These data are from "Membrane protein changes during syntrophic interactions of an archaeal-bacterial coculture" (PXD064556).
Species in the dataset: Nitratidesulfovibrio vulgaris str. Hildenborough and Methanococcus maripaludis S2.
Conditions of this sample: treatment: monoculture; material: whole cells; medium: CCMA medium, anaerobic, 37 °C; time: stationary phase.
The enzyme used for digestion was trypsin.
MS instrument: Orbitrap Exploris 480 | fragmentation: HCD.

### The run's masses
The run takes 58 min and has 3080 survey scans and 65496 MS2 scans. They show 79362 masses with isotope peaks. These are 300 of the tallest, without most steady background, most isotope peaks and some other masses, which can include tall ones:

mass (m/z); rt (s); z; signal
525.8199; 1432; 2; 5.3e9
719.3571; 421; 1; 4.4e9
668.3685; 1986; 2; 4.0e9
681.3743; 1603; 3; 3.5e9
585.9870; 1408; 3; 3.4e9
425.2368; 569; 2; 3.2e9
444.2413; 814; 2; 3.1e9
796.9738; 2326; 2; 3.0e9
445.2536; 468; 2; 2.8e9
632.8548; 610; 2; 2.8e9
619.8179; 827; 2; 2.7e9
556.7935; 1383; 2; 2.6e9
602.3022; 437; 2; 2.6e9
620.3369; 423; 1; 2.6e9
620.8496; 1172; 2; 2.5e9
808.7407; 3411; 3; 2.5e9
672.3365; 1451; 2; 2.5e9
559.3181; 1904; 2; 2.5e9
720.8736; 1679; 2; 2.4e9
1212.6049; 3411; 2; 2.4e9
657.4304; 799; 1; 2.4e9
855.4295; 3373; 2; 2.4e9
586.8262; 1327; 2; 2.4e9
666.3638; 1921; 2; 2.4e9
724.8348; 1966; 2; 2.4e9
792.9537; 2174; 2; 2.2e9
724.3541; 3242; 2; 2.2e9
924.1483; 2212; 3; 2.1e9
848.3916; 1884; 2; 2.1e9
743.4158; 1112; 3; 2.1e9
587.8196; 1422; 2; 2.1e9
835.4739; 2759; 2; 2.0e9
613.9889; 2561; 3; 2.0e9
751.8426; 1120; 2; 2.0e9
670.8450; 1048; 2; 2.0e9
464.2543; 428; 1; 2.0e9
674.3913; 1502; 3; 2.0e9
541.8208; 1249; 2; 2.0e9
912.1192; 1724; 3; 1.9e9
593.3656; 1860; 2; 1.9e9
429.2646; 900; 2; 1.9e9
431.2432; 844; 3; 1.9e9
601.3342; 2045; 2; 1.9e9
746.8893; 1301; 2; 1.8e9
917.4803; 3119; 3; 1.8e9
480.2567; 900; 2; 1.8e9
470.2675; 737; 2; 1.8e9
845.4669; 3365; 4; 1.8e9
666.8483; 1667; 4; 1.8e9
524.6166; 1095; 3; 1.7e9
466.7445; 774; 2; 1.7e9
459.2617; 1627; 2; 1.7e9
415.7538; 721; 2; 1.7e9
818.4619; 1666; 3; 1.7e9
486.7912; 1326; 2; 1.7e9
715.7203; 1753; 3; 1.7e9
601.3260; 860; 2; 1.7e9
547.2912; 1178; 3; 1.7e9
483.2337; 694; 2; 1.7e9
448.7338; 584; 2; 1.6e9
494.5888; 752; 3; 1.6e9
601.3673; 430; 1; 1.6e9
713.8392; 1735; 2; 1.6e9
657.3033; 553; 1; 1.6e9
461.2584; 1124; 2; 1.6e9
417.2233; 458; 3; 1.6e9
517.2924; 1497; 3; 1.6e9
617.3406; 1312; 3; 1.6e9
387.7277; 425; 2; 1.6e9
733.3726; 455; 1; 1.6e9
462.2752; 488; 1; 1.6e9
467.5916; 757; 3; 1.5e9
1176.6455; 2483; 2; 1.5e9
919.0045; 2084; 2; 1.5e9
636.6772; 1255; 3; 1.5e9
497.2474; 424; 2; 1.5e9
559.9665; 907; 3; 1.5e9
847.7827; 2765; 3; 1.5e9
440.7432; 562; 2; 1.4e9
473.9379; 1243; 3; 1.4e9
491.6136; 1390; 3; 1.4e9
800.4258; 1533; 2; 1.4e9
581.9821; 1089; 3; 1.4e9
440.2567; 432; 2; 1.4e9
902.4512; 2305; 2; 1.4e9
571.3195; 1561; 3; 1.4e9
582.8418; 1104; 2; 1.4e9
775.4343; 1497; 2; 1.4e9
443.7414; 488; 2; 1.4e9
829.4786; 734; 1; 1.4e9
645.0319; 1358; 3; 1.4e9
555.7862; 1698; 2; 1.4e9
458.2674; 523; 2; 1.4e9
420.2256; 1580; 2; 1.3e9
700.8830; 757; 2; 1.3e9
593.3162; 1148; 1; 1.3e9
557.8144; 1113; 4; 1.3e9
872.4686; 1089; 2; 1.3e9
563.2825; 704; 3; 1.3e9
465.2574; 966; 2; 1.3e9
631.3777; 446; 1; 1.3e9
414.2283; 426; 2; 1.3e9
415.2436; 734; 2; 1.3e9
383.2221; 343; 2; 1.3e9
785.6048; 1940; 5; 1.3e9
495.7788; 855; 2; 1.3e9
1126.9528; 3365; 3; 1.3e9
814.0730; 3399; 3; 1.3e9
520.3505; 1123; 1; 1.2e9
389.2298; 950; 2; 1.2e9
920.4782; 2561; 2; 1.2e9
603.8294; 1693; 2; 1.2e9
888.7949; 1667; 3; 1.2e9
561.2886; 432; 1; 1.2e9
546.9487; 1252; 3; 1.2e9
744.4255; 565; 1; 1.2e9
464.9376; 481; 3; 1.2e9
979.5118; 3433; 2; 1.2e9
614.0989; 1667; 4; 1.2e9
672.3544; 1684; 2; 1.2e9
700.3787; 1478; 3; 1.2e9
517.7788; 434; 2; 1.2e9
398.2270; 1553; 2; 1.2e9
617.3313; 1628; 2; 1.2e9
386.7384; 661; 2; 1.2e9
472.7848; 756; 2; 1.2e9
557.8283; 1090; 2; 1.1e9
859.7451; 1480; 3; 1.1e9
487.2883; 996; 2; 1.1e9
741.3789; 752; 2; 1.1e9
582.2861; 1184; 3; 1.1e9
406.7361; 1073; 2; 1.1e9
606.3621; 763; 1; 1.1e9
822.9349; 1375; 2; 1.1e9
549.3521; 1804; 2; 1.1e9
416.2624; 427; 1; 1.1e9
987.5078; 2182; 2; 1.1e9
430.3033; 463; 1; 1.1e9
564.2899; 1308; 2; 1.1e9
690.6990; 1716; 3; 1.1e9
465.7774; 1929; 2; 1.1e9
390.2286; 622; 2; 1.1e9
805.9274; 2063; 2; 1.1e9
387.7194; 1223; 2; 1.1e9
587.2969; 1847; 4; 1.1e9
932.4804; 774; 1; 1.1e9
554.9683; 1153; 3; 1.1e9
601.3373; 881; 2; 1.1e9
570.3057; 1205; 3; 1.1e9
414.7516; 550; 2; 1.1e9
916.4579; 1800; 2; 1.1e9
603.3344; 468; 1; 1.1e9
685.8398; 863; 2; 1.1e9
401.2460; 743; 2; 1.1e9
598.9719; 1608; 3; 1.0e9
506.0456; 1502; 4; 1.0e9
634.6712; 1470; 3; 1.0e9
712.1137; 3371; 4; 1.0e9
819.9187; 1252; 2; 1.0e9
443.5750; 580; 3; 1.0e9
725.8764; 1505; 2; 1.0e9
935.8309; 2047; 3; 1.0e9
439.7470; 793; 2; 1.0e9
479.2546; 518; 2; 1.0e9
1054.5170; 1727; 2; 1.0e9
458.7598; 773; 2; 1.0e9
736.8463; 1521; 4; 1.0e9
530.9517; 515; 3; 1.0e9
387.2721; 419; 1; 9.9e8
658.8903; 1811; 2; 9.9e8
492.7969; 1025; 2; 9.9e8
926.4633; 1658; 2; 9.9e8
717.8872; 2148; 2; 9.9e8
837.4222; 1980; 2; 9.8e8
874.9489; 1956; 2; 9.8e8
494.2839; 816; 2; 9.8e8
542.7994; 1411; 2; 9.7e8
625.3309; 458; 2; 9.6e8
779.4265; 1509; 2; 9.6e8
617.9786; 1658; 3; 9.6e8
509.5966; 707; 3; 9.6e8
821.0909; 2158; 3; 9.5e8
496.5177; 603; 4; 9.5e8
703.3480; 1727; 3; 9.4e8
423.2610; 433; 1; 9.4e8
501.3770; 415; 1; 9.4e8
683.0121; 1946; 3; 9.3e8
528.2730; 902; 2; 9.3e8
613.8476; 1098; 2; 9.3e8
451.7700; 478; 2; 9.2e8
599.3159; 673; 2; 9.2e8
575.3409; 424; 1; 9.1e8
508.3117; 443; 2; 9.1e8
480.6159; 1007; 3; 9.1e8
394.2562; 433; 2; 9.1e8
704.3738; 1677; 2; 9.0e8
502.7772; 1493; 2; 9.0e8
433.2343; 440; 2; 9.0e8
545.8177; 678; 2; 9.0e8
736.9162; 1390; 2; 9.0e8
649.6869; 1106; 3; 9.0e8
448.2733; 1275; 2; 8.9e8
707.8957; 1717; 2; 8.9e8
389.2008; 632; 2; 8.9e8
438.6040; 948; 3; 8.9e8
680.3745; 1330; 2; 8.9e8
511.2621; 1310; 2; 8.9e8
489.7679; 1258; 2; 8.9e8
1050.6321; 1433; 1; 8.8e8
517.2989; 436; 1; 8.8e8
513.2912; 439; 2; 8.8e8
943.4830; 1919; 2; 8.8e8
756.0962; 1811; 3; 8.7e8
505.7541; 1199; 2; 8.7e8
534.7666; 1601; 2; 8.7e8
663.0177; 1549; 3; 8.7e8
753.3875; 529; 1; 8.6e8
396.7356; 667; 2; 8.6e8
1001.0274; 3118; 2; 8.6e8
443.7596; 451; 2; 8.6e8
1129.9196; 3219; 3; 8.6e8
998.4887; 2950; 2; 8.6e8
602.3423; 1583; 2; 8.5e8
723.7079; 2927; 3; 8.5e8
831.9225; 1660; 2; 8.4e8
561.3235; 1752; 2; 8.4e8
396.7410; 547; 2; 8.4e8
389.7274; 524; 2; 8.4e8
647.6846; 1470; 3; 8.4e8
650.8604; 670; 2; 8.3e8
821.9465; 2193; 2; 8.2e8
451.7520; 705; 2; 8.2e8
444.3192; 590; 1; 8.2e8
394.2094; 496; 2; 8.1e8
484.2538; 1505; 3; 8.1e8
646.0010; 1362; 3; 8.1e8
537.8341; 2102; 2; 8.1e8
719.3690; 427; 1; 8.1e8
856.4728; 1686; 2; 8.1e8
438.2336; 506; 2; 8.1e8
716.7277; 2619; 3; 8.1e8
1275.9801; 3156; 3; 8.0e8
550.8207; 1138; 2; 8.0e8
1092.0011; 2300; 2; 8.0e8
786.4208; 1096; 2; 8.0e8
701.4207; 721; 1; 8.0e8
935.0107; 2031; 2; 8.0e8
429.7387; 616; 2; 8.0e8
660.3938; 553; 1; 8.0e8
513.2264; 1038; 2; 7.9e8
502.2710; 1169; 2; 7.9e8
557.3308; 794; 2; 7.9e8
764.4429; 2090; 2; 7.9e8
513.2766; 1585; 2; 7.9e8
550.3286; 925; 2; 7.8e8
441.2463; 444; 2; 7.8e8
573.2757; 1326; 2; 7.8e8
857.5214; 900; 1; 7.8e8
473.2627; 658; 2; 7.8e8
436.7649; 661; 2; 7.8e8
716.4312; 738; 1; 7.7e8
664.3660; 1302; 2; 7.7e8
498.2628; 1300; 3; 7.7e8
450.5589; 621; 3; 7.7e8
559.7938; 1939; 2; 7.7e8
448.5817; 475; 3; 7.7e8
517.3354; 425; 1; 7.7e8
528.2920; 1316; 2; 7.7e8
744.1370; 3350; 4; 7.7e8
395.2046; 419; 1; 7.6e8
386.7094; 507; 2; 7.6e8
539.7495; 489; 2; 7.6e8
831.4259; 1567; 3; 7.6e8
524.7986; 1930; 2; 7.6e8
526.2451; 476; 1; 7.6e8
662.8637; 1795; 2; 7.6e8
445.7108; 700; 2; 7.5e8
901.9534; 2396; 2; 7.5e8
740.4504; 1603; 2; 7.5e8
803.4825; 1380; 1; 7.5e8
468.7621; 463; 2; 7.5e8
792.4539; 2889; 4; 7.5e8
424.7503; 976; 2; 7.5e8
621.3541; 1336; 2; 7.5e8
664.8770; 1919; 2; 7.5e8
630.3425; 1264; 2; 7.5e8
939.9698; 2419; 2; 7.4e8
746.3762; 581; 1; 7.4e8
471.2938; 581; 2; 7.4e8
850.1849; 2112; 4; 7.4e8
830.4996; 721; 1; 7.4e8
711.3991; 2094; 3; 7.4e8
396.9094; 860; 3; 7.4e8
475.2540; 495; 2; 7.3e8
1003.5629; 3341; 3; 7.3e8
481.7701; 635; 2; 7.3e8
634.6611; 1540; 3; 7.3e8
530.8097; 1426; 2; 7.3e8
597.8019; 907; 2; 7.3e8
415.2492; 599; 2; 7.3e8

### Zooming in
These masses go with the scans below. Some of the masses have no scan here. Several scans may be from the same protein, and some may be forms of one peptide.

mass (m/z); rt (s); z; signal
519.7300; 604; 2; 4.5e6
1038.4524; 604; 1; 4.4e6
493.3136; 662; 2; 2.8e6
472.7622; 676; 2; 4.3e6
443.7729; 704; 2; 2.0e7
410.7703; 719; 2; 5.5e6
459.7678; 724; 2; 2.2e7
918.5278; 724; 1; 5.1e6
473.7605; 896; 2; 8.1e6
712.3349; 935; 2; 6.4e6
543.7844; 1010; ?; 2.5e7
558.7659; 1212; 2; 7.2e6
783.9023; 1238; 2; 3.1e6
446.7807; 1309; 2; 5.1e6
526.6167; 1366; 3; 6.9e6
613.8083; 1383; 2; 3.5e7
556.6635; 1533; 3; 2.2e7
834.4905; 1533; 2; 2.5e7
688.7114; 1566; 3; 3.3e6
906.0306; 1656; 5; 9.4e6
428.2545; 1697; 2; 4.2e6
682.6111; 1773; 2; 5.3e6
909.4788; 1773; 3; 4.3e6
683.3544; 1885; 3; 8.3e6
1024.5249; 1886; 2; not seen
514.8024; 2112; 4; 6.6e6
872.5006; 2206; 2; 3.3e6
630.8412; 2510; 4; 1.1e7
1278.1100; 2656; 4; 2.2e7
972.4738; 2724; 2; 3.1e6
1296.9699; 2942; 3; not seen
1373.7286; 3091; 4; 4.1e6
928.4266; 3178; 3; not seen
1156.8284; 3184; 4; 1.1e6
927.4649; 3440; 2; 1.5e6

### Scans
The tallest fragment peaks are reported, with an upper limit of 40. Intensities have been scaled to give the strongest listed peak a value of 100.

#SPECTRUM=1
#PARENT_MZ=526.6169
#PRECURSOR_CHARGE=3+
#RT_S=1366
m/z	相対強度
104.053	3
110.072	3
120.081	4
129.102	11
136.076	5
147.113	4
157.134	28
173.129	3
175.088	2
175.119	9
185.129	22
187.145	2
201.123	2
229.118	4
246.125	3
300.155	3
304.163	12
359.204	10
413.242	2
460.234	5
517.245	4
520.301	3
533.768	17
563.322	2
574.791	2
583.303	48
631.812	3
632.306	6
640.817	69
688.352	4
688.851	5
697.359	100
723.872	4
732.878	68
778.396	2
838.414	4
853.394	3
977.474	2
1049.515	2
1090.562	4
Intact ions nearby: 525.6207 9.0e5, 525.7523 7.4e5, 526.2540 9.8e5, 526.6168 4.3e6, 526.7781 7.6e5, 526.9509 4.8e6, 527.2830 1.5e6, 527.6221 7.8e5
Fragment ions: y11 2+ at 697.359, y10 2+ at 640.817, y12 2+ at 732.878, y9 2+ at 583.303, a2 at 157.134, b2 at 185.129, y8 2+ at 533.768, y2 at 304.163, y5 2+ at 359.204, y1 at 175.119, y10-NH3 2+ at 632.306, y11-NH3 2+ at 688.851, y7 2+ at 460.234, imm. F at 120.081, y11-H2O 2+ at 688.352, y12-H2O 2+ at 723.872, internal-ID at 229.118, y10-H2O 2+ at 631.812, internal-AID at 300.155, y9-NH3 2+ at 574.791, internal-ID-CO at 201.123, b4 at 413.242
Possible peptides:
  LAIDVFSDRKEER, probability 99%
From: Coenzyme A biosynthesis bifunctional protein CoaBC (coaBC, Q6LWU8)

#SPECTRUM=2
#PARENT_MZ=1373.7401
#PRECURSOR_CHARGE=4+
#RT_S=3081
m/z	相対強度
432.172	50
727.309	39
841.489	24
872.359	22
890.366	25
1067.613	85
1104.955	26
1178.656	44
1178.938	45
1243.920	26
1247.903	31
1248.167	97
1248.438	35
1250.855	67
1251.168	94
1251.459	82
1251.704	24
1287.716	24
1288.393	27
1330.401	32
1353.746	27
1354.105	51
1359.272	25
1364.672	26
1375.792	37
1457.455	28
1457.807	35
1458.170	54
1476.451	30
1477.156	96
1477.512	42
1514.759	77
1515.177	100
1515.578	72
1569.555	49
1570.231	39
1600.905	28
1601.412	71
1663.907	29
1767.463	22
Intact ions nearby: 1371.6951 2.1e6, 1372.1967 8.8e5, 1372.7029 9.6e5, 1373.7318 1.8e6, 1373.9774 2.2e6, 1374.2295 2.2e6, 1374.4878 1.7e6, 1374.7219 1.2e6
Fragment ions: no ion series assigned
Possible peptides: unassigned

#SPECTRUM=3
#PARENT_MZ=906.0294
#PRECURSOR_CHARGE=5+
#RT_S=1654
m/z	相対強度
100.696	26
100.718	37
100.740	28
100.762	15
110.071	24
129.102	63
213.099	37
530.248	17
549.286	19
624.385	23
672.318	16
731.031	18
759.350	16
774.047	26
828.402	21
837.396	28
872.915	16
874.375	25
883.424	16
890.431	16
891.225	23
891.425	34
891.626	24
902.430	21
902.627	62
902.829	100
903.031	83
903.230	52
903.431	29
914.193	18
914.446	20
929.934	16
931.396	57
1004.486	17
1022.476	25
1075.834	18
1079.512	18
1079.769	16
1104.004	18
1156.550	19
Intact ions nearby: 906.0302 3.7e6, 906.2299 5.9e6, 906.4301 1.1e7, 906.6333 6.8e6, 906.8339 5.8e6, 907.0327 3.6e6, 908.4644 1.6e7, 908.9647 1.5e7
Fragment ions: no ion series assigned
Possible peptides: unidentified

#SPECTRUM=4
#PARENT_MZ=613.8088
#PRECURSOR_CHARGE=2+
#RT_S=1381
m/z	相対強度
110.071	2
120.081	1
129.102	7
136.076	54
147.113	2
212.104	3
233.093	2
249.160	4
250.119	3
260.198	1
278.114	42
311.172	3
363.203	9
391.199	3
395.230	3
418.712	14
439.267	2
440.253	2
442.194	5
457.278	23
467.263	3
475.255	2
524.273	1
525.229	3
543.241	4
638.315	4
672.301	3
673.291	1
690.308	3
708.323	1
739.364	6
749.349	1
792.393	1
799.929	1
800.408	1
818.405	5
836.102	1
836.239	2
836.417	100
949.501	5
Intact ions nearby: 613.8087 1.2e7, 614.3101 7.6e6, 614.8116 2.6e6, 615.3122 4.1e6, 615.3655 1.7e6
Fragment ions: no ion series assigned
Possible peptides: no confident match

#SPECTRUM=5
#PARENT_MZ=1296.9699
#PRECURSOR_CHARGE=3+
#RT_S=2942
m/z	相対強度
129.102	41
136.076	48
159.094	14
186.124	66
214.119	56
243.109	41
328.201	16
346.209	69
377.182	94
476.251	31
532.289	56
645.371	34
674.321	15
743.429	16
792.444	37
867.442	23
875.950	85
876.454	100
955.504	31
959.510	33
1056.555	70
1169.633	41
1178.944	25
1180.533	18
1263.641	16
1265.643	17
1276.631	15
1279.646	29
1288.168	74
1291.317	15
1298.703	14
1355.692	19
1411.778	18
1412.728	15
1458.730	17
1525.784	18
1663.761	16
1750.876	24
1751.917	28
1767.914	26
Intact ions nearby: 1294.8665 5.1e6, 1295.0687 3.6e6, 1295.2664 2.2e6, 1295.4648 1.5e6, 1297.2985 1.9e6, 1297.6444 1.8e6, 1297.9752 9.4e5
Fragment ions: y15 2+ 13C at 876.454, b3 at 377.182, y15 2+ at 875.950, y9 at 1056.555, y4 at 346.209, a2 at 186.124, b2 at 214.119, y5 at 532.289, imm. Y at 136.076, y10 at 1169.633, y1-H2O at 129.102, internal-QN at 243.109, y7 at 792.444, y6 at 645.371, y8 at 955.504, b4 at 476.251, y15 at 1750.876, y15-NH3 2+ at 867.442, y13 at 1525.784, internal-PKAWIF at 743.429, b6-H2O at 674.321, imm. W at 159.094
Possible peptides:
  NVYVSEEEETPKAWIFTDPQNNQITYFLWGAAK, probability 90%
From: Carbohydrate kinase, PfkB (MMP0418, Q6M053)

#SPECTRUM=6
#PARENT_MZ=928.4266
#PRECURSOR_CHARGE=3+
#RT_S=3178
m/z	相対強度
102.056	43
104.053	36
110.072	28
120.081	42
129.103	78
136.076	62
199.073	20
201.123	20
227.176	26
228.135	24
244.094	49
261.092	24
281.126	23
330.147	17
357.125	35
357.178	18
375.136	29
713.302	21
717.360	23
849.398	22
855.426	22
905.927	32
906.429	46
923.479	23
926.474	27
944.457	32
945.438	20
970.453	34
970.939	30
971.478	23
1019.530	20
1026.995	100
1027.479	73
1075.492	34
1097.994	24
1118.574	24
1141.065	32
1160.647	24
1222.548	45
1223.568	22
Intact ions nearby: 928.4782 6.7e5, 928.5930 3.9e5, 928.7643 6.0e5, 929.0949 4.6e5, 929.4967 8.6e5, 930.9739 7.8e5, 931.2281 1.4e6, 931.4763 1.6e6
Fragment ions: y16 2+ at 1026.995, b2 at 244.094, y14 2+ 13C at 906.429, y9 at 1222.548, a1 at 102.056, imm. F at 120.081, imm. M at 104.053, b3-H2O at 357.125, y15 2+ at 970.453, y8 at 1075.492, y14 2+ at 905.927, b3 at 375.136, imm. H at 110.072, b6-H2O at 713.302, internal-ENI at 357.178
Possible peptides:
  ENMENIIENVDFLFMNNHEFQR, probability 90%
From: Carbohydrate kinase, PfkB (MMP0418, Q6M053)

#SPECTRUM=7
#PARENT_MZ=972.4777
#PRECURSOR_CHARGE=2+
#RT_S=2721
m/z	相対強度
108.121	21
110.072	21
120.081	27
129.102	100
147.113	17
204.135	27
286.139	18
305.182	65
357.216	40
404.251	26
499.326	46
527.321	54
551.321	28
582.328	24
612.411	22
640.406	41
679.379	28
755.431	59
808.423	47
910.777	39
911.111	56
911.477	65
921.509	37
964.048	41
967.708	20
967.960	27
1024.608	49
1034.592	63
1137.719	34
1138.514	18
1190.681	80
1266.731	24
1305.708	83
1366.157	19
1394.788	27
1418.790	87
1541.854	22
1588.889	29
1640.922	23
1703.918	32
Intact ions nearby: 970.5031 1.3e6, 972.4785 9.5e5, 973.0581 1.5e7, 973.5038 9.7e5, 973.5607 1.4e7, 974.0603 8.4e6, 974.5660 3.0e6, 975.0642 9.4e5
Fragment ions: no ion series assigned
Possible peptides: unidentified
Some peaks fit a peptide that may have been co-isolated: KIDGIIDGVLIEQFVTGK [z=2] - y1 at 147.113, y2 at 204.135, y3 at 305.182, b3 at 357.216, y4 at 404.251, b5 at 527.321, y5 at 551.321, b6 at 640.406, y6 at 679.379, b7 at 755.431, y7 at 808.423, y8 at 921.509, b10 at 1024.608, y9 at 1034.592, y11 at 1190.681, b12 at 1266.731, y12 at 1305.708, b13 at 1394.788, y13 at 1418.790, b14 at 1541.854, y15 at 1588.889, b15 at 1640.922, y16 at 1703.918

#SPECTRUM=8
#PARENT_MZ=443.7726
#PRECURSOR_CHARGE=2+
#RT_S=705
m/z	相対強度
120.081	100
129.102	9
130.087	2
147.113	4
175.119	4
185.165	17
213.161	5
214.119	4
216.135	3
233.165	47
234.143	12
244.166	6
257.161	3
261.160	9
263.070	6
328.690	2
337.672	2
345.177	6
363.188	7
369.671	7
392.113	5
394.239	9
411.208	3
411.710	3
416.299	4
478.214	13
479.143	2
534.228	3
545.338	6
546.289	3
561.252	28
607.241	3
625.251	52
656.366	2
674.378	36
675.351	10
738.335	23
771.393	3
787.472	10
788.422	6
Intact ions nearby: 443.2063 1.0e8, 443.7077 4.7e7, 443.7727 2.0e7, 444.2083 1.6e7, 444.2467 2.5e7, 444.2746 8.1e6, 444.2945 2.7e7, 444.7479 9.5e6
Fragment ions: y5 at 674.378, a2 at 185.165, y6 at 787.472, y6 2+ at 394.239, y1-H2O at 129.102, y4 at 545.338, b2 at 213.161, y1 at 147.113, y3 at 416.299, y1-NH3 at 130.087, y5-H2O at 656.366, y5-H2O 2+ at 328.690
Possible peptides:
  VLEELRK, probability 98%
From: Coenzyme A biosynthesis bifunctional protein CoaBC (coaBC, Q6LWU8)
Another precursor seems to contribute: FLM[Oxidation]DESK [z=2] - y2 at 234.143, b2 at 261.160, y3 at 363.188, y4 at 478.214, y5 at 625.251, y6 at 738.335

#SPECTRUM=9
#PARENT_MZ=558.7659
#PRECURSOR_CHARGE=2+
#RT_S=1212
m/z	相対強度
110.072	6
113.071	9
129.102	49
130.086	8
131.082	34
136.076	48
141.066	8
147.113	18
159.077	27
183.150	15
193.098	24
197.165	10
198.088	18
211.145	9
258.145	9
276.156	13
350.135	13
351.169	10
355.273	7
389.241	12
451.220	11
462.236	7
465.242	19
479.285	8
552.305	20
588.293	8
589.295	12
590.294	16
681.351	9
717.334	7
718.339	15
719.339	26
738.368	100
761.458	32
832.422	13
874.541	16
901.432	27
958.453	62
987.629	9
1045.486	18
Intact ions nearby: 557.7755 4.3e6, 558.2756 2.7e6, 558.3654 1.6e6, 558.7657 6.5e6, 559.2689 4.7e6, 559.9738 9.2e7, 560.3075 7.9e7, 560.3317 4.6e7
Fragment ions: y6 at 738.368, y8 at 958.453, y1-H2O at 129.102, imm. Y at 136.076, a2 at 131.082, b2 at 159.077, y7 at 901.432, y4 at 552.305, b3-H2O at 198.088, y1 at 147.113, y9 at 1045.486, y2 at 276.156, internal-YGE at 350.135, y3 at 389.241, y7 2+ at 451.220, y5 at 681.351, y2-H2O at 258.145, b2-H2O at 141.066, y1-NH3 at 130.086
Possible peptides:
  ASGYGEYLEK, probability 99%
From: Carbohydrate kinase, PfkB (MMP0418, Q6M053)
Another precursor seems to contribute: KLLPIKFEK [z=2] - b3 at 355.273, y6 at 761.458, y7 at 874.541, y8 at 987.629

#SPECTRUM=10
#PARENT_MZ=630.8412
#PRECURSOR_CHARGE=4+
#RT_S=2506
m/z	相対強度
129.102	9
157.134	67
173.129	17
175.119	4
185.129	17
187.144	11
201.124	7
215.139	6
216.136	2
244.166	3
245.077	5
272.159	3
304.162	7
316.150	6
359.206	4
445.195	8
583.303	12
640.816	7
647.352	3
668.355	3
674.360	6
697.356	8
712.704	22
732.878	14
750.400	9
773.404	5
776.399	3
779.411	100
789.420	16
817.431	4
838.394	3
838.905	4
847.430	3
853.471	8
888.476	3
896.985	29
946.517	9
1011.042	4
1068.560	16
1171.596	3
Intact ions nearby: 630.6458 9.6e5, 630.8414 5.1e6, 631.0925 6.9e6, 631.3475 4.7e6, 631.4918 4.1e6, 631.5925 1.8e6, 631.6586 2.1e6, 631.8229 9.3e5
Against scan 1, this peptide measures about 942.51 Da heavier. Shared peaks include that scan's y1, y2, y5 2+, y9 2+, y10 2+, y11 2+ and y12 2+.
Fragment ions: y20 3+ at 779.411, a2 at 157.134, y15 2+ at 896.985, y18 3+ at 712.704, b2 at 185.129, internal-IS-CO at 173.129, y18 2+ at 1068.560, y13 2+ at 789.420, y12 2+ at 732.878, y9 2+ at 583.303, y16 2+ at 946.517, y19 3+ at 750.400, y11 2+ at 697.356, internal-SIDE at 445.195, y14 2+ at 853.471, y2 at 304.162, y10 2+ at 640.816, internal-IS at 201.124, y17 3+ at 674.360, internal-SID at 316.150, internal-DE at 245.077, y17 2+ at 1011.042, y5 2+ at 359.206, y1 at 175.119, a3 at 244.166, y15-NH3 2+ at 888.476, b3 at 272.159, internal-SK at 216.136
Possible peptides:
  AISIDEVSKLAIDVFSDRKEER, probability 99%
From: Coenzyme A biosynthesis bifunctional protein CoaBC (coaBC, Q6LWU8)

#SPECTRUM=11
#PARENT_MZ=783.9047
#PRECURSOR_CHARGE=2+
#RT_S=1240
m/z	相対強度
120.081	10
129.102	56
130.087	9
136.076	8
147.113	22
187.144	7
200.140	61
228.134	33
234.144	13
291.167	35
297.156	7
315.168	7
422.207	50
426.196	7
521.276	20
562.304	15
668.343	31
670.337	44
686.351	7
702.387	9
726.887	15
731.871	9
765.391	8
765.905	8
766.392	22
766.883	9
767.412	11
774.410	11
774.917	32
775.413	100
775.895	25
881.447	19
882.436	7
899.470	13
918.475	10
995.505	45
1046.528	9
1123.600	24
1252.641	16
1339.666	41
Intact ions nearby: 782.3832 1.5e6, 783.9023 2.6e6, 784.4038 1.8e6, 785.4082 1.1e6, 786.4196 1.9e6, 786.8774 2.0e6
Fragment ions: a2 at 200.140, y1-H2O at 129.102, y4 at 422.207, y9 at 995.505, y12 2+ at 670.337, y12 at 1339.666, y3 at 291.167, b2 at 228.134, y6 at 668.343, y10 at 1123.600, y1 at 147.113, y5 at 521.276, y8 at 881.447, y11 at 1252.641, y13 2+ at 726.887, y10 2+ at 562.304, b8 at 899.470, y2 at 234.144, y7 at 767.412, imm. F at 120.081, b9 at 1046.528, y1-NH3 at 130.087, b4-H2O at 426.196, b6 at 686.351, b8-NH3 at 882.436, b3 at 315.168, b3-H2O at 297.156
Possible peptides:
  NLSEKNNVFVMGSK, probability 99%
From: Coenzyme A biosynthesis bifunctional protein CoaBC (coaBC, Q6LWU8)

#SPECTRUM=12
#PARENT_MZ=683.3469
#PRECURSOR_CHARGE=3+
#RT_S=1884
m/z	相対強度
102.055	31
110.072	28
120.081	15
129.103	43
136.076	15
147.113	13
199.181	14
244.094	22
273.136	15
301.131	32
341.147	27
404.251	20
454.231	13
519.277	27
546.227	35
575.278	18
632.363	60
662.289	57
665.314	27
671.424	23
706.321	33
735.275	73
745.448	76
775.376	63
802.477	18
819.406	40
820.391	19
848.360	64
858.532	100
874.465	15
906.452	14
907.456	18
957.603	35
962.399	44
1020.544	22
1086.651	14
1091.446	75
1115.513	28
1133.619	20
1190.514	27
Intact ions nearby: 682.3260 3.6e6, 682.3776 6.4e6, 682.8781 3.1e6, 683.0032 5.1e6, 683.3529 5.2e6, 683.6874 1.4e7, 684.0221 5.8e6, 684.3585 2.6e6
Fragment ions: y7 at 858.532, y6 at 745.448, b9 at 1091.446, b6 at 735.275, b7 at 848.360, y5 at 632.363, b8 at 962.399, y1-H2O at 129.103, y8 at 957.603, b9 2+ at 546.227, b2 at 301.131, imm. E at 102.055, imm. H at 110.072, y4 at 519.277, b10 at 1190.514, internal-NE at 244.094, y3 at 404.251, a2 at 273.136, imm. F at 120.081, imm. Y at 136.076, y15 2+ at 874.465, y9 at 1086.651, y1 at 147.113
Possible peptides:
  HYFGDDLNEVLIIDKEK, probability 90%
From: Coenzyme A biosynthesis bifunctional protein CoaBC (coaBC, Q6LWU8)
Another precursor seems to contribute: RFDNEIPENILMDANQK [z=3] - y5 at 575.278, b5 at 662.289, y6 at 706.321, b6 at 775.376, y7 at 819.406, b9 at 1115.513

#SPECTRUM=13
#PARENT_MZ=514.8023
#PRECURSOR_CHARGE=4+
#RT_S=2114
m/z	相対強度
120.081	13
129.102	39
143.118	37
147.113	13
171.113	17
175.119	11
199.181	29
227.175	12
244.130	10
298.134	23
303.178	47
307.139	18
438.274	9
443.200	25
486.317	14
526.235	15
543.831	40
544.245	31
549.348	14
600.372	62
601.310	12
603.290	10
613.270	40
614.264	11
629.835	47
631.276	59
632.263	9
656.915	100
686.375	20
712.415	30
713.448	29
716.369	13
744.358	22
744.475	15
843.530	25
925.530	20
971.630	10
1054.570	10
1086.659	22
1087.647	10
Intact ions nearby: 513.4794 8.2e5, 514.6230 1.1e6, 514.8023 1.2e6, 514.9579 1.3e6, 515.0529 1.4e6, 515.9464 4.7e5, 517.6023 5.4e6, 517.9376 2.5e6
Fragment ions: y11 2+ at 656.915, y10 2+ at 600.372, b6 at 631.276, y9 2+ at 543.831, b6-H2O at 613.270, y1-H2O at 129.102, b5 at 544.245, internal-IL-CO at 199.181, y12 2+ at 713.448, y7 at 843.530, b4 at 443.200, y9 at 1086.659, b7 at 744.358, b6-H2O 2+ at 307.139, b5-H2O at 526.235, y6 at 744.475, y8 2+ at 486.317, a7 at 716.369, y1 at 147.113, internal-IL at 227.175, b6-NH3 at 614.264, internal-DK at 244.130, y8 at 971.630, y11 3+ at 438.274
Possible peptides:
  RDGNTSILIDKVLNELKK, probability 99%
From: Related to iron-sulfur flavoprotein of Methanosarcina thermophila (MMP0614, Q6LZL1)

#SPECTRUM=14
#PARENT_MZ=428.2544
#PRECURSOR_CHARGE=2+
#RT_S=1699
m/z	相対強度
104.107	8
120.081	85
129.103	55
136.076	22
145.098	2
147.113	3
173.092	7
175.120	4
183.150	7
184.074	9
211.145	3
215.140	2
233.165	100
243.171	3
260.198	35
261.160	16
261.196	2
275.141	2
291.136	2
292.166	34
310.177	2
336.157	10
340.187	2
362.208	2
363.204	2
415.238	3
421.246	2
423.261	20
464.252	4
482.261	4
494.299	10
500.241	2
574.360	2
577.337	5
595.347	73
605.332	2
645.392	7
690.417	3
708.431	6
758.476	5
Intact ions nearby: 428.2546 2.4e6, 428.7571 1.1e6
Fragment ions: a2 at 233.165, imm. F at 120.081, y5 at 595.347, y1-H2O at 129.103, y2 at 260.198, imm. Y at 136.076, y3 at 423.261, b2 at 261.160, y4 at 494.299, internal-TAY at 336.157, internal-TA at 173.092, y6 at 708.431, y5-H2O at 577.337, y1 at 147.113, y6-H2O at 690.417, y2-NH3 at 243.171, b4-H2O at 415.238, b3 at 362.208, internal-TA-CO at 145.098, internal-LT at 215.140
Possible peptides:
  FLTAYLK, probability 99%
From: Carbohydrate kinase, PfkB (MMP0418, Q6M053)

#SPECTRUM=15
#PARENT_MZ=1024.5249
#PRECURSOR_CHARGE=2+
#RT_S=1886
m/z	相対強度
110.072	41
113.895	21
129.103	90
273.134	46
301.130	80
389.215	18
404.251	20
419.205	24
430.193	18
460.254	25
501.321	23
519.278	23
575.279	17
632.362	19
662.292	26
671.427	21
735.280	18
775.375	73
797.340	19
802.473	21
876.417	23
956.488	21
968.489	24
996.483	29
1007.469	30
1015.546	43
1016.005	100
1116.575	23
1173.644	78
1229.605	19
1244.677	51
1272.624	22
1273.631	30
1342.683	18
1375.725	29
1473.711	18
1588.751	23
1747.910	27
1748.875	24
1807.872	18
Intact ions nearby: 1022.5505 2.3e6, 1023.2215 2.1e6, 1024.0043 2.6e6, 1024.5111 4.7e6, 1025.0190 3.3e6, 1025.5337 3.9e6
The same neutral mass as scan 12, in a different charge state and at about the same time. The peaks in common include scan 12's b2, b6, y3, y4 and y5.
Fragment ions: prec-NH3 2+ at 1016.005, y1-H2O at 129.103, b2 at 301.130, a2 at 273.134, imm. H at 110.072, y15 at 1747.910, y4 at 519.278, y3 at 404.251, y5 at 632.362, b6 at 735.280
Possible peptides:
  HYFGDDLNEVLIIDKEK, probability 90%
From: Coenzyme A biosynthesis bifunctional protein CoaBC (coaBC, Q6LWU8)
Another precursor seems to contribute: RFDNEIPENILMDANQK [z=2] - y3 at 389.215, b3 at 419.205, y4 at 460.254, y5 at 575.279, b5 at 662.292, b6 at 775.375, y11 at 1272.624

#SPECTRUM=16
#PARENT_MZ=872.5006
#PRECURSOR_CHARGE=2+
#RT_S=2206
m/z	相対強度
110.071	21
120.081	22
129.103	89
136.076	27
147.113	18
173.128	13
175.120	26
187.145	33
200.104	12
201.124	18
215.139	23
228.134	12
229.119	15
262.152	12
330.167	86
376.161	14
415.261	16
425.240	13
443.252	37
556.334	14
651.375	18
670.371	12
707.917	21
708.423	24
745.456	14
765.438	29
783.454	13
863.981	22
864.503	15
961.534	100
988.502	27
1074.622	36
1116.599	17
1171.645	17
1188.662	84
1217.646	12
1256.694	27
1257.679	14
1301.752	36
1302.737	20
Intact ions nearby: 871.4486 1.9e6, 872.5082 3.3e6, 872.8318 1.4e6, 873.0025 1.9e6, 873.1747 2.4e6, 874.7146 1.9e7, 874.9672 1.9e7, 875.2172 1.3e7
Fragment ions: y8 at 961.534, b3 at 330.167, y10 at 1188.662, b4 at 443.252, y11 at 1301.752, y9 at 1074.622, a2 at 187.145, y13 2+ at 765.438, b11 at 1256.694, y1 at 175.120, y12 2+ 13C at 708.423, b2 at 215.139, prec-NH3 2+ at 863.981, y12 2+ at 707.917, internal-IS at 201.124, y11 2+ at 651.375, y10-NH3 at 1171.645, internal-LD at 229.119, b5 at 556.334, y6 at 745.456, b7 at 783.454, b4-H2O at 425.240, internal-IS-CO at 173.128, y2 at 262.152, internal-LN at 228.134, b6 at 670.371
Possible peptides:
  TLDLLNISEKELISR, probability 99%
From: Carbohydrate kinase, PfkB (MMP0418, Q6M053)

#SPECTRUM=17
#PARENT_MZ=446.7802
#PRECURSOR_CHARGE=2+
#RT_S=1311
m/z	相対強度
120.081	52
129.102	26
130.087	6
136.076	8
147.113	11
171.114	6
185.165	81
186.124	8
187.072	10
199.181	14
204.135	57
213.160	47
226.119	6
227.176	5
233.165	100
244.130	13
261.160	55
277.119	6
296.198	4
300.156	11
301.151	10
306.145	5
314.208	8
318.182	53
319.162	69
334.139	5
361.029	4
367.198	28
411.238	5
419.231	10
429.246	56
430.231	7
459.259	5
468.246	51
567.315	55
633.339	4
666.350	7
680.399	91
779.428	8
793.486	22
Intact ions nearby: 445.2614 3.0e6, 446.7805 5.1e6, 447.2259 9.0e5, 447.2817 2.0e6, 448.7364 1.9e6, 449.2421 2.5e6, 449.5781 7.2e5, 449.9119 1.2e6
Fragment ions: y6 at 680.399, a2 at 185.165, y2 at 204.135, y5 at 567.315, y4 at 468.246, b2 at 213.160, y3 at 367.198, y1-H2O at 129.102, y7 at 793.486, internal-LI-CO at 199.181, y1 at 147.113, imm. Y at 136.076, y2-H2O at 186.124, internal-IVT at 314.208, y1-NH3 at 130.087, internal-LI at 227.176, internal-IVT-H2O at 296.198
Possible peptides:
  VLIVTYGK, probability 99%
From: Carbohydrate kinase, PfkB (MMP0418, Q6M053)

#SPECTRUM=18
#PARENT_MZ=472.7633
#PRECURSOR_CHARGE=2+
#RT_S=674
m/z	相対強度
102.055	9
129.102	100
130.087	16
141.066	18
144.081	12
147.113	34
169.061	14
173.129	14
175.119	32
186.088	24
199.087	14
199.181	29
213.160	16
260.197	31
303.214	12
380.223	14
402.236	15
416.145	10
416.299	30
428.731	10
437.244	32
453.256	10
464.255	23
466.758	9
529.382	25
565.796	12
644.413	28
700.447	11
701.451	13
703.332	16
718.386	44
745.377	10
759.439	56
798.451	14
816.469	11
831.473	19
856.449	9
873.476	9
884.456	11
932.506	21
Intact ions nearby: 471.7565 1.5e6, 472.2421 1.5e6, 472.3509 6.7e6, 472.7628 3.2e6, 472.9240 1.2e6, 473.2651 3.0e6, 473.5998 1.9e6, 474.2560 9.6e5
Fragment ions: y6 at 759.439, y7 2+ at 437.244, y1 at 175.119, y3 at 416.299, y5 at 644.413, y4 at 529.382, b2 at 186.088, prec-NH3 2+ at 464.255, y6 2+ at 380.223, b2-NH3 at 169.061, y2 at 303.214, b4 at 416.145, y7-NH3 2+ at 428.731, y7 at 873.476, y7-NH3 at 856.449
Possible peptides:
  ANDDILKR, probability 99%
From: Related to iron-sulfur flavoprotein of Methanosarcina thermophila (MMP0614, Q6LZL1)

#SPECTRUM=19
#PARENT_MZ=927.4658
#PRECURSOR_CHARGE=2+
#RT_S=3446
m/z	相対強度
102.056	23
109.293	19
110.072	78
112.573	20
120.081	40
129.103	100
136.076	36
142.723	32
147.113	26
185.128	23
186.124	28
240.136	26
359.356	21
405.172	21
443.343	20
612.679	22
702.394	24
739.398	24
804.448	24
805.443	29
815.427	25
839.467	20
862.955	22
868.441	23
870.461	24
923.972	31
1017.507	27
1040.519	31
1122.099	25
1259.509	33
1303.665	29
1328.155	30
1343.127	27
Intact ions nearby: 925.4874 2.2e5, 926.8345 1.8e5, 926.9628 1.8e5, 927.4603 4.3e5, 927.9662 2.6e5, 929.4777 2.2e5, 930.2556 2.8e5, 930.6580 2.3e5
Fragment ions: no ion series assigned
Possible peptides: none found

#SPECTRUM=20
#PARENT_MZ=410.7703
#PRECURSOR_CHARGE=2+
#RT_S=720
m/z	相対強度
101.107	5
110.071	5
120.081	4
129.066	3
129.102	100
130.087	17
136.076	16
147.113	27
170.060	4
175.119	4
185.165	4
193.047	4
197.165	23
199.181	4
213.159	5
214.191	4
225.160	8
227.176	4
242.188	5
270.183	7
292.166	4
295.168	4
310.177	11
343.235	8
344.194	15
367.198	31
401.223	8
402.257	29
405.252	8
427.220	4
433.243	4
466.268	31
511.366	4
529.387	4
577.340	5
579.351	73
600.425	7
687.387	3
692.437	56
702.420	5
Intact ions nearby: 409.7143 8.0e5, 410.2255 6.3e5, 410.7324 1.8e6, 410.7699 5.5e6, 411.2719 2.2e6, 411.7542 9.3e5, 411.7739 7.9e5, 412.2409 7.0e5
Fragment ions: y1-H2O at 129.102, y5 at 579.351, y6 at 692.437, y3 at 367.198, y4 at 466.268, prec-NH3 2+ at 402.257, y1 at 147.113, y1-NH3 at 130.087, imm. Y at 136.076, y2 at 310.177, b2-NH3 at 225.160, internal-IVG at 270.183, b2 at 242.188, a1 at 101.107, internal-IV at 213.159, internal-II-CO at 199.181, internal-IV-CO at 185.165, internal-IVGY at 433.243, internal-II at 227.176, a2 at 214.191, b5 at 511.366, y2-H2O at 292.166
Possible peptides:
  KIIVGYK, probability 99%
From: Coenzyme A biosynthesis bifunctional protein CoaBC (coaBC, Q6LWU8)

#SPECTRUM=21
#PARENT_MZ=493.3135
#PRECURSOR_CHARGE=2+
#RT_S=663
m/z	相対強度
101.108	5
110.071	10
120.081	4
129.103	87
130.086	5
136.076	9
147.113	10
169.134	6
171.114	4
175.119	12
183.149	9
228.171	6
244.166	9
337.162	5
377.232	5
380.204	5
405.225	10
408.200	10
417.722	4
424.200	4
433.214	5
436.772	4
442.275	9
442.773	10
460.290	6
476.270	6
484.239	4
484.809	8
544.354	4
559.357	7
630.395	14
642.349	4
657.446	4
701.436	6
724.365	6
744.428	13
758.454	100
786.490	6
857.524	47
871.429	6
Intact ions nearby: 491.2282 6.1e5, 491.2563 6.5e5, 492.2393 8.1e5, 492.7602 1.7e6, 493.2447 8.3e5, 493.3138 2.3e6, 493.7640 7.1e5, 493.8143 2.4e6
Fragment ions: y8 at 758.454, y9 at 857.524, y6 at 630.395, y1 at 175.119, y4-H2O at 442.275, y5 at 559.357, y4 at 460.290, b2 at 228.171, y7 at 701.436, a1 at 101.108, internal-AV at 171.114
Possible peptides:
  KVGAAVVSVR, probability 99%
From: Related to iron-sulfur flavoprotein of Methanosarcina thermophila (MMP0614, Q6LZL1)

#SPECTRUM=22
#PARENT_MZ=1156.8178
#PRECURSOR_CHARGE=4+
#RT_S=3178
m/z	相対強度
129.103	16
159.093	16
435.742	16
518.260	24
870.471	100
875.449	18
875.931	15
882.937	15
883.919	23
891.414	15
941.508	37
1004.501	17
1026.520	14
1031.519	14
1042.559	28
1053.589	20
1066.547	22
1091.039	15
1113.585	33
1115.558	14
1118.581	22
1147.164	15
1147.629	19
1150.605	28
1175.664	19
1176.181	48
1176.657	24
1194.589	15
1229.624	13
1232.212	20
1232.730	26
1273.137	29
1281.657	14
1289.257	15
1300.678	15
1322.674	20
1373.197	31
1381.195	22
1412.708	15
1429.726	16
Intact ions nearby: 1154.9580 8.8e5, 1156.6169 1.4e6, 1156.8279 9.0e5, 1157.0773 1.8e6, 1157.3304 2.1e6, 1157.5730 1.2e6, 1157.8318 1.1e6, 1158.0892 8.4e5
Fragment ions: no ion series assigned
Possible peptides: not identified

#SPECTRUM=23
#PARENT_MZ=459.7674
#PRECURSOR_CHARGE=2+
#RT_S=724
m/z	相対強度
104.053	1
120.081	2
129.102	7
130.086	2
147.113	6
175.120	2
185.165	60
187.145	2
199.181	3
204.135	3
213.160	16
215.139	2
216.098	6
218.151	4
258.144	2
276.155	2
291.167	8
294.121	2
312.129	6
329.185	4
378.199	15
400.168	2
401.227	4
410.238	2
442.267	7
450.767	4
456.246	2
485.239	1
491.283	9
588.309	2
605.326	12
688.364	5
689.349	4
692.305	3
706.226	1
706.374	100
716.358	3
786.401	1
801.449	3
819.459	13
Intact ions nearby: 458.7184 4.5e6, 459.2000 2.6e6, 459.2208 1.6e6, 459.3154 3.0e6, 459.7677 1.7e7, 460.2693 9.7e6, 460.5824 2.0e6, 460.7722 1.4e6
Fragment ions: y7 at 706.374, a2 at 185.165, b2 at 213.160, y4 at 378.199, y8 at 819.459, y6 at 605.326, y5 at 491.283, y3 at 291.167, internal-ITNL at 442.267, y1-H2O at 129.102, internal-TN at 216.098, y1 at 147.113, y7-H2O at 688.364, prec-H2O 2+ at 450.767, y8-H2O 2+ at 401.227, internal-ITN at 329.185, y7-NH3 at 689.349, y2 at 204.135, y8-H2O at 801.449, y1-NH3 at 130.086, internal-IT at 215.139, internal-IT-CO at 187.145
Possible peptides:
  VITNLSSGK, probability 99%
From: Coenzyme A biosynthesis bifunctional protein CoaBC (coaBC, Q6LWU8)

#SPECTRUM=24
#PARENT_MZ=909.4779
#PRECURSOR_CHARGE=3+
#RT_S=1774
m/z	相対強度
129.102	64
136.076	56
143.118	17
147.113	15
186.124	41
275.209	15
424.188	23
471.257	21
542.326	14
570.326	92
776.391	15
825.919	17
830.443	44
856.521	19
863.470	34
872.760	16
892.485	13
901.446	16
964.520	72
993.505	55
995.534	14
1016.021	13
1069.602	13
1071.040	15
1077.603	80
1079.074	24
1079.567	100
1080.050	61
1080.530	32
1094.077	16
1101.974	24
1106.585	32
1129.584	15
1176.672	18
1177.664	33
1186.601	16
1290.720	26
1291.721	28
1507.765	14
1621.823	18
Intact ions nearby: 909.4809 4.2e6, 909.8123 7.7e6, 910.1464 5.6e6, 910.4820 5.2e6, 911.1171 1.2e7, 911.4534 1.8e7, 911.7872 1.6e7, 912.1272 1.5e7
Fragment ions: b6 at 570.326, y9 at 1077.603, y8 at 964.520, y1-H2O at 129.102, imm. Y at 136.076, b9 at 993.505, b8 at 830.443, internal-GK at 186.124, y7 at 863.470, b10 at 1106.585, y11 13C at 1291.721, y11 at 1290.720, internal-PYY at 424.188, b5 at 471.257, y10 at 1176.672, a2 at 143.118, y1 at 147.113, y2 at 275.209
Possible peptides:
  GLGKDVPYYINSENVITSQEMLKK, probability 99%
From: Coenzyme A biosynthesis bifunctional protein CoaBC (coaBC, Q6LWU8)

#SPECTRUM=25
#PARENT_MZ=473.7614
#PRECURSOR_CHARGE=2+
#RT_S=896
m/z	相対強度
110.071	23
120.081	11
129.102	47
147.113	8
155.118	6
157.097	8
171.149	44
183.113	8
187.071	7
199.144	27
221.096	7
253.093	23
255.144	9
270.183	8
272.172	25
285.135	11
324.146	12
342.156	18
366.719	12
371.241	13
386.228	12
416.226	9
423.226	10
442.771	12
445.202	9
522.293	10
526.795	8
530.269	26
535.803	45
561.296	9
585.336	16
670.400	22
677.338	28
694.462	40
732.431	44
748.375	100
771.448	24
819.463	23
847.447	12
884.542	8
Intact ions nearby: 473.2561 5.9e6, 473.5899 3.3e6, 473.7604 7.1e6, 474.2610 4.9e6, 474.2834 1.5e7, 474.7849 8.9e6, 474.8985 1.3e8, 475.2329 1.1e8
Fragment ions: y7 at 748.375, a2 at 171.149, y6 at 677.338, b2 at 199.144, y5 at 530.269, y2 at 272.172, y8 at 847.447, imm. F at 120.081, y4 at 416.226, y2-NH3 at 255.144, b3 at 270.183
Possible peptides:
  VVAFNGSPR, probability 99%
From: Related to iron-sulfur flavoprotein of Methanosarcina thermophila (MMP0614, Q6LZL1)
Another precursor seems to contribute: KSPIVFEK [z=2] - y1 at 147.113, y3 at 423.226, y4 at 522.293, y6 at 732.431, y7 at 819.463

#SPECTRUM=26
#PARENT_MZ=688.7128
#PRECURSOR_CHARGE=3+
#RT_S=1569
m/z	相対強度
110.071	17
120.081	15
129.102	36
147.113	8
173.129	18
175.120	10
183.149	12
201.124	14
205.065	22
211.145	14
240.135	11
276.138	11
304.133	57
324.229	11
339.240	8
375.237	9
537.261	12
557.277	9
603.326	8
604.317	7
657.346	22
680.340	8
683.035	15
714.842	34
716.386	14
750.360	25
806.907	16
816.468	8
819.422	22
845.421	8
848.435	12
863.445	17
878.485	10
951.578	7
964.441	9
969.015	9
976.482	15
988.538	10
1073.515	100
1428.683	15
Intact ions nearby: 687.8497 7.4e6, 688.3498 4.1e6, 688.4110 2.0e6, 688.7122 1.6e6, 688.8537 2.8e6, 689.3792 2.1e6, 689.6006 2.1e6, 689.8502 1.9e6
Fragment ions: y12 2+ at 714.842, y13 2+ at 750.360, imm. H at 110.071, y15 2+ at 863.445, y14 2+ at 806.907, prec-NH3 3+ at 683.035, y8 at 976.482, y12 at 1428.683, y6-H2O at 716.386, y7 at 848.435, internal-PII at 324.229, y1 at 175.120, y3 at 375.237, y9 2+ at 557.277, b3 at 339.240, b9 at 951.578
Possible peptides:
  KPIIIAPSMHQNMLDTVR, probability 99%
From: Coenzyme A biosynthesis bifunctional protein CoaBC (coaBC, Q6LWU8)

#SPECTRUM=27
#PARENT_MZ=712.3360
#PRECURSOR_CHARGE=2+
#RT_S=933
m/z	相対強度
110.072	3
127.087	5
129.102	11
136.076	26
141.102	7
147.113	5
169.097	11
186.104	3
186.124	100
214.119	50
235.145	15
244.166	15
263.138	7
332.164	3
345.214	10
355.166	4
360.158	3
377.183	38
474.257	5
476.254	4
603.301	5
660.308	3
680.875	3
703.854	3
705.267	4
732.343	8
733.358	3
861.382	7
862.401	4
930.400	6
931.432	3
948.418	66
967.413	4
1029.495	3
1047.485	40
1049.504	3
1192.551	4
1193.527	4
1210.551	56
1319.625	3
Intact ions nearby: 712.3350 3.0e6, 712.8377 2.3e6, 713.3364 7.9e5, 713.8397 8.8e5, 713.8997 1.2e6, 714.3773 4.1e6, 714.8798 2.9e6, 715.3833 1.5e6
Compared with scan 5, this peptide measures about 2465.23 Da lighter. Shared peaks include scan 5's b2, b3 and b4.
Fragment ions: a2 at 186.124, y8 at 948.418, y10 at 1210.551, b2 at 214.119, y9 at 1047.485, b3 at 377.183, imm. Y at 136.076, internal-VY-CO at 235.145, y2 at 244.166, y1-H2O at 129.102, y3 at 345.214, y6 at 732.343, y7 at 861.382, internal-VY at 263.138, y8-H2O at 930.400, y1 at 147.113, y5 at 603.301, y4 at 474.257, y10-NH3 at 1193.527, b4 at 476.254, b3-NH3 at 360.158
Possible peptides:
  NVYVSEEEETPK, probability 99%
From: Carbohydrate kinase, PfkB (MMP0418, Q6M053)

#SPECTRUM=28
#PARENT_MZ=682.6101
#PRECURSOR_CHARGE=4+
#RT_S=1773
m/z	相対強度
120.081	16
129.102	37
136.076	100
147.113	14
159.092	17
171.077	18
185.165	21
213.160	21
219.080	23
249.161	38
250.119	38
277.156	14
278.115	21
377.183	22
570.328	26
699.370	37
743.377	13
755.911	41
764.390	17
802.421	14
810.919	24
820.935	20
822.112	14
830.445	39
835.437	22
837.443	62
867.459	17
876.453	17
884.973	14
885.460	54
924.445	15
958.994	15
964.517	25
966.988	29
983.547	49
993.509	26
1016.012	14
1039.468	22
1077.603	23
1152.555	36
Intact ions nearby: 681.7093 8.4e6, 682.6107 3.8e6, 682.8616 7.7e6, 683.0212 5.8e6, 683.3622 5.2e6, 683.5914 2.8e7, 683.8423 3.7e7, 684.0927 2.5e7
Fragment ions: imm. Y at 136.076, b8 at 830.445, y1-H2O at 129.102, b18-H2O 2+ at 966.988, b6 at 570.328, b9 at 993.509, y8 at 964.517, y14 2+ at 810.919, y9 at 1077.603, y15 2+ at 867.459, b6-NH3 2+ at 277.156, y1 at 147.113
Possible peptides:
  GLGKDVPYYINSENVITSQEMLKK isolated at M+1, probability 90%
From: Coenzyme A biosynthesis bifunctional protein CoaBC (coaBC, Q6LWU8)

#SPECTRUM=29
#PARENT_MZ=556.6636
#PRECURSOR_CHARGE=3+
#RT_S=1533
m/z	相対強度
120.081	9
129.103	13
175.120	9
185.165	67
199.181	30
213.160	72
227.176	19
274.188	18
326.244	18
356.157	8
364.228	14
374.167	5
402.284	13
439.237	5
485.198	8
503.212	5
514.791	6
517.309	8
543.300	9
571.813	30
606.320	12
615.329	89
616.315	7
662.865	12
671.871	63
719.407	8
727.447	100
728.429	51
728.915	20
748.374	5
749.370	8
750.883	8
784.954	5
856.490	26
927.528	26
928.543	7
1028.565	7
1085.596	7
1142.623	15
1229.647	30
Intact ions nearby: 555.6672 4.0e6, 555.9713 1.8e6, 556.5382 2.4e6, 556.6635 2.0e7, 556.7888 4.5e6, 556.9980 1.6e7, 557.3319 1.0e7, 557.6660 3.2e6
Fragment ions: y6 at 727.447, y12 2+ at 615.329, b2 at 213.160, a2 at 185.165, y13 2+ at 671.871, y11 2+ at 571.813, y12 at 1229.647, internal-LI-CO at 199.181, y7 at 856.490, y8 at 927.528, internal-LI at 227.176, b3 at 326.244, y2 at 274.188, y11 at 1142.623, y6 2+ at 364.228, y3 at 402.284, y13-H2O 2+ at 662.865, y12-H2O 2+ at 606.320, y10 2+ at 543.300, y1 at 175.120, y14-H2O 2+ at 719.407, y4 at 517.309, y10 at 1085.596, y9 2+ at 514.791, y15 2+ at 784.954
Possible peptides:
  VLILSGGTAEPIDKVR, probability 75%
  VLILSGGTAEPLDKVR, probability 25%
The I/L forms fit the peaks equally well.
From: Coenzyme A biosynthesis bifunctional protein CoaBC (coaBC, Q6LWU8)

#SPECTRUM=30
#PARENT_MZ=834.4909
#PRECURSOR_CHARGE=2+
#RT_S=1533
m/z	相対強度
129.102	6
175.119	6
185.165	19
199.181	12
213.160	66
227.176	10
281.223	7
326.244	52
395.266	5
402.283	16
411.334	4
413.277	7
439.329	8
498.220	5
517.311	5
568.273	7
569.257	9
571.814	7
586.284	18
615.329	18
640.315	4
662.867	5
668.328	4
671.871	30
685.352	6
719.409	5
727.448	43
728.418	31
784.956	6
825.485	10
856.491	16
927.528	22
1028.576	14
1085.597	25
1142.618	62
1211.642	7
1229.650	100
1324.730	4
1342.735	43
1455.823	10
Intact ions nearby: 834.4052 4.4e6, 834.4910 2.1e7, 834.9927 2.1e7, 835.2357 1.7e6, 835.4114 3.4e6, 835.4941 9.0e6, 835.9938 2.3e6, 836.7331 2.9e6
Fragment ions: y12 at 1229.650, b2 at 213.160, y11 at 1142.618, b3 at 326.244, y6 at 727.448, y13 at 1342.735, y14 2+ at 728.418, y13 2+ at 671.871, y10 at 1085.597, y8 at 927.528, a2 at 185.165, y12 2+ at 615.329, y7 at 856.491, y3 at 402.283, y9 at 1028.576, internal-LI-CO at 199.181, internal-LI at 227.176, prec-H2O 2+ at 825.485, y14 at 1455.823, b4 at 439.329, y11 2+ at 571.814, y12-H2O at 1211.642, y15 2+ at 784.956, y1 at 175.119, y13-H2O 2+ at 662.867, y14-H2O 2+ at 719.409, y4 at 517.311, a4 at 411.334, y13-H2O at 1324.730
Possible peptides:
  VLILSGGTAEPIDKVR, probability 75%
  VLILSGGTAEPLDKVR, probability 25%
The I/L forms fit the peaks equally well.
From: Coenzyme A biosynthesis bifunctional protein CoaBC (coaBC, Q6LWU8)

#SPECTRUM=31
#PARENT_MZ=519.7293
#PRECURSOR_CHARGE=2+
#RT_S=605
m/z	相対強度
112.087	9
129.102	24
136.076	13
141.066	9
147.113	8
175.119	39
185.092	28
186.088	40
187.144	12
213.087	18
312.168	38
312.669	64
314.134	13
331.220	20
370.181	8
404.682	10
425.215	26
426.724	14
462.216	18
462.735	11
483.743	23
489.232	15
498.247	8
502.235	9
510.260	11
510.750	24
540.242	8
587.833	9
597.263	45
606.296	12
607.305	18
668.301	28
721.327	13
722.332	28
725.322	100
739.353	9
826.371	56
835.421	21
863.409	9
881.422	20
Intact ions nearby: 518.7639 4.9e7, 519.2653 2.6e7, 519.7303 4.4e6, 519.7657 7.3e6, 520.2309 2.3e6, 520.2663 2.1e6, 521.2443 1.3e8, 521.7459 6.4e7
Fragment ions: y7 at 725.322, y8 at 826.371, y5 at 597.263, internal-GAG at 186.088, y1 at 175.119, a2 at 185.092, y6 at 668.301, y3 at 425.215, y9 2+ at 462.216, b2 at 213.087, imm. Y at 136.076, b3 at 314.134, y8-H2O 2+ at 404.682, imm. R-NH3 at 112.087, y4 at 540.242
Possible peptides:
  DPTGAGDSYR, probability 99%
From: Carbohydrate kinase, PfkB (MMP0418, Q6M053)

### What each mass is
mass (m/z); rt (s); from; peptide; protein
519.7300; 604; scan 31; DPTGAGDSYR; Carbohydrate kinase, PfkB (Q6M053)
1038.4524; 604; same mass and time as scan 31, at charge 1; DPTGAGDSYR; Carbohydrate kinase, PfkB (Q6M053)
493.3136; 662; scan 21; KVGAAVVSVR; Related to iron-sulfur flavoprotein of Methanosarcina thermophila (Q6LZL1)
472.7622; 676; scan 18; ANDDILKR; Related to iron-sulfur flavoprotein of Methanosarcina thermophila (Q6LZL1)
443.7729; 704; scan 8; VLEELRK; coaBC
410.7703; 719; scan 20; KIIVGYK; coaBC
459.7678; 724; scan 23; VITNLSSGK; coaBC
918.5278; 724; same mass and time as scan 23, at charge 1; VITNLSSGK; coaBC
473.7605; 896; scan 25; VVAFNGSPR; Related to iron-sulfur flavoprotein of Methanosarcina thermophila (Q6LZL1)
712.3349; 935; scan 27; NVYVSEEEETPK; Carbohydrate kinase, PfkB (Q6M053)
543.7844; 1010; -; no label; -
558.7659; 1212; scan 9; ASGYGEYLEK; Carbohydrate kinase, PfkB (Q6M053)
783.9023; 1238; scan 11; NLSEKNNVFVMGSK; coaBC
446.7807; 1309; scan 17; VLIVTYGK; Carbohydrate kinase, PfkB (Q6M053)
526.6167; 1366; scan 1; LAIDVFSDRKEER; coaBC
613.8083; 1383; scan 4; no label; -
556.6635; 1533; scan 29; VLILSGGTAEPIDKVR (I or L uncertain); coaBC
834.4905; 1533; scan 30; VLILSGGTAEPIDKVR (I or L uncertain); coaBC
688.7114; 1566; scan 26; KPIIIAPSMHQNMLDTVR; coaBC
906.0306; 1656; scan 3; no label; -
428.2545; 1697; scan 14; FLTAYLK; Carbohydrate kinase, PfkB (Q6M053)
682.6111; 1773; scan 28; GLGKDVPYYINSENVITSQEMLKK isolated at M+1; coaBC
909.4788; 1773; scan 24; GLGKDVPYYINSENVITSQEMLKK; coaBC
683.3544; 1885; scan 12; HYFGDDLNEVLIIDKEK; coaBC
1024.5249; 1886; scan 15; HYFGDDLNEVLIIDKEK; coaBC
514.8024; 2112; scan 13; RDGNTSILIDKVLNELKK; Related to iron-sulfur flavoprotein of Methanosarcina thermophila (Q6LZL1)
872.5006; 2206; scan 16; TLDLLNISEKELISR; Carbohydrate kinase, PfkB (Q6M053)
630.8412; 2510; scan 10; AISIDEVSKLAIDVFSDRKEER; coaBC
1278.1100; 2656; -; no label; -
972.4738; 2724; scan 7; no label; -
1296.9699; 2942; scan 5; NVYVSEEEETPKAWIFTDPQNNQITYFLWGAAK; Carbohydrate kinase, PfkB (Q6M053)
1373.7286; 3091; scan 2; no label; -
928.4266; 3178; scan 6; ENMENIIENVDFLFMNNHEFQR; Carbohydrate kinase, PfkB (Q6M053)
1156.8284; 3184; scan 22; no label; -
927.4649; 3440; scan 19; no label; -

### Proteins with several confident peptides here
- Scans 1, 8, 10, 11, 12, 15, 20, 23, 24, 26, 28, 29 and 30: 10 peptides of Coenzyme A biosynthesis bifunctional protein CoaBC (coaBC, Q6LWU8). These scans cover residues 125-142, 147-160, 168-189, 192-216, 237-260, 307-313, 318-324 and 358-374 of its 396 residues.
- Scans 5, 6, 9, 14, 16, 17, 27 and 31: 8 peptides of Carbohydrate kinase, PfkB (MMP0418, Q6M053). These scans cover residues 70-79, 86-118, 171-207, 210-217, 240-249 and 252-258 of its 302 residues.
- Scans 13, 18, 21 and 25: 4 peptides of Related to iron-sulfur flavoprotein of Methanosarcina thermophila (MMP0614, Q6LZL1). These scans cover residues 3-29 and 109-126 of its 191 residues.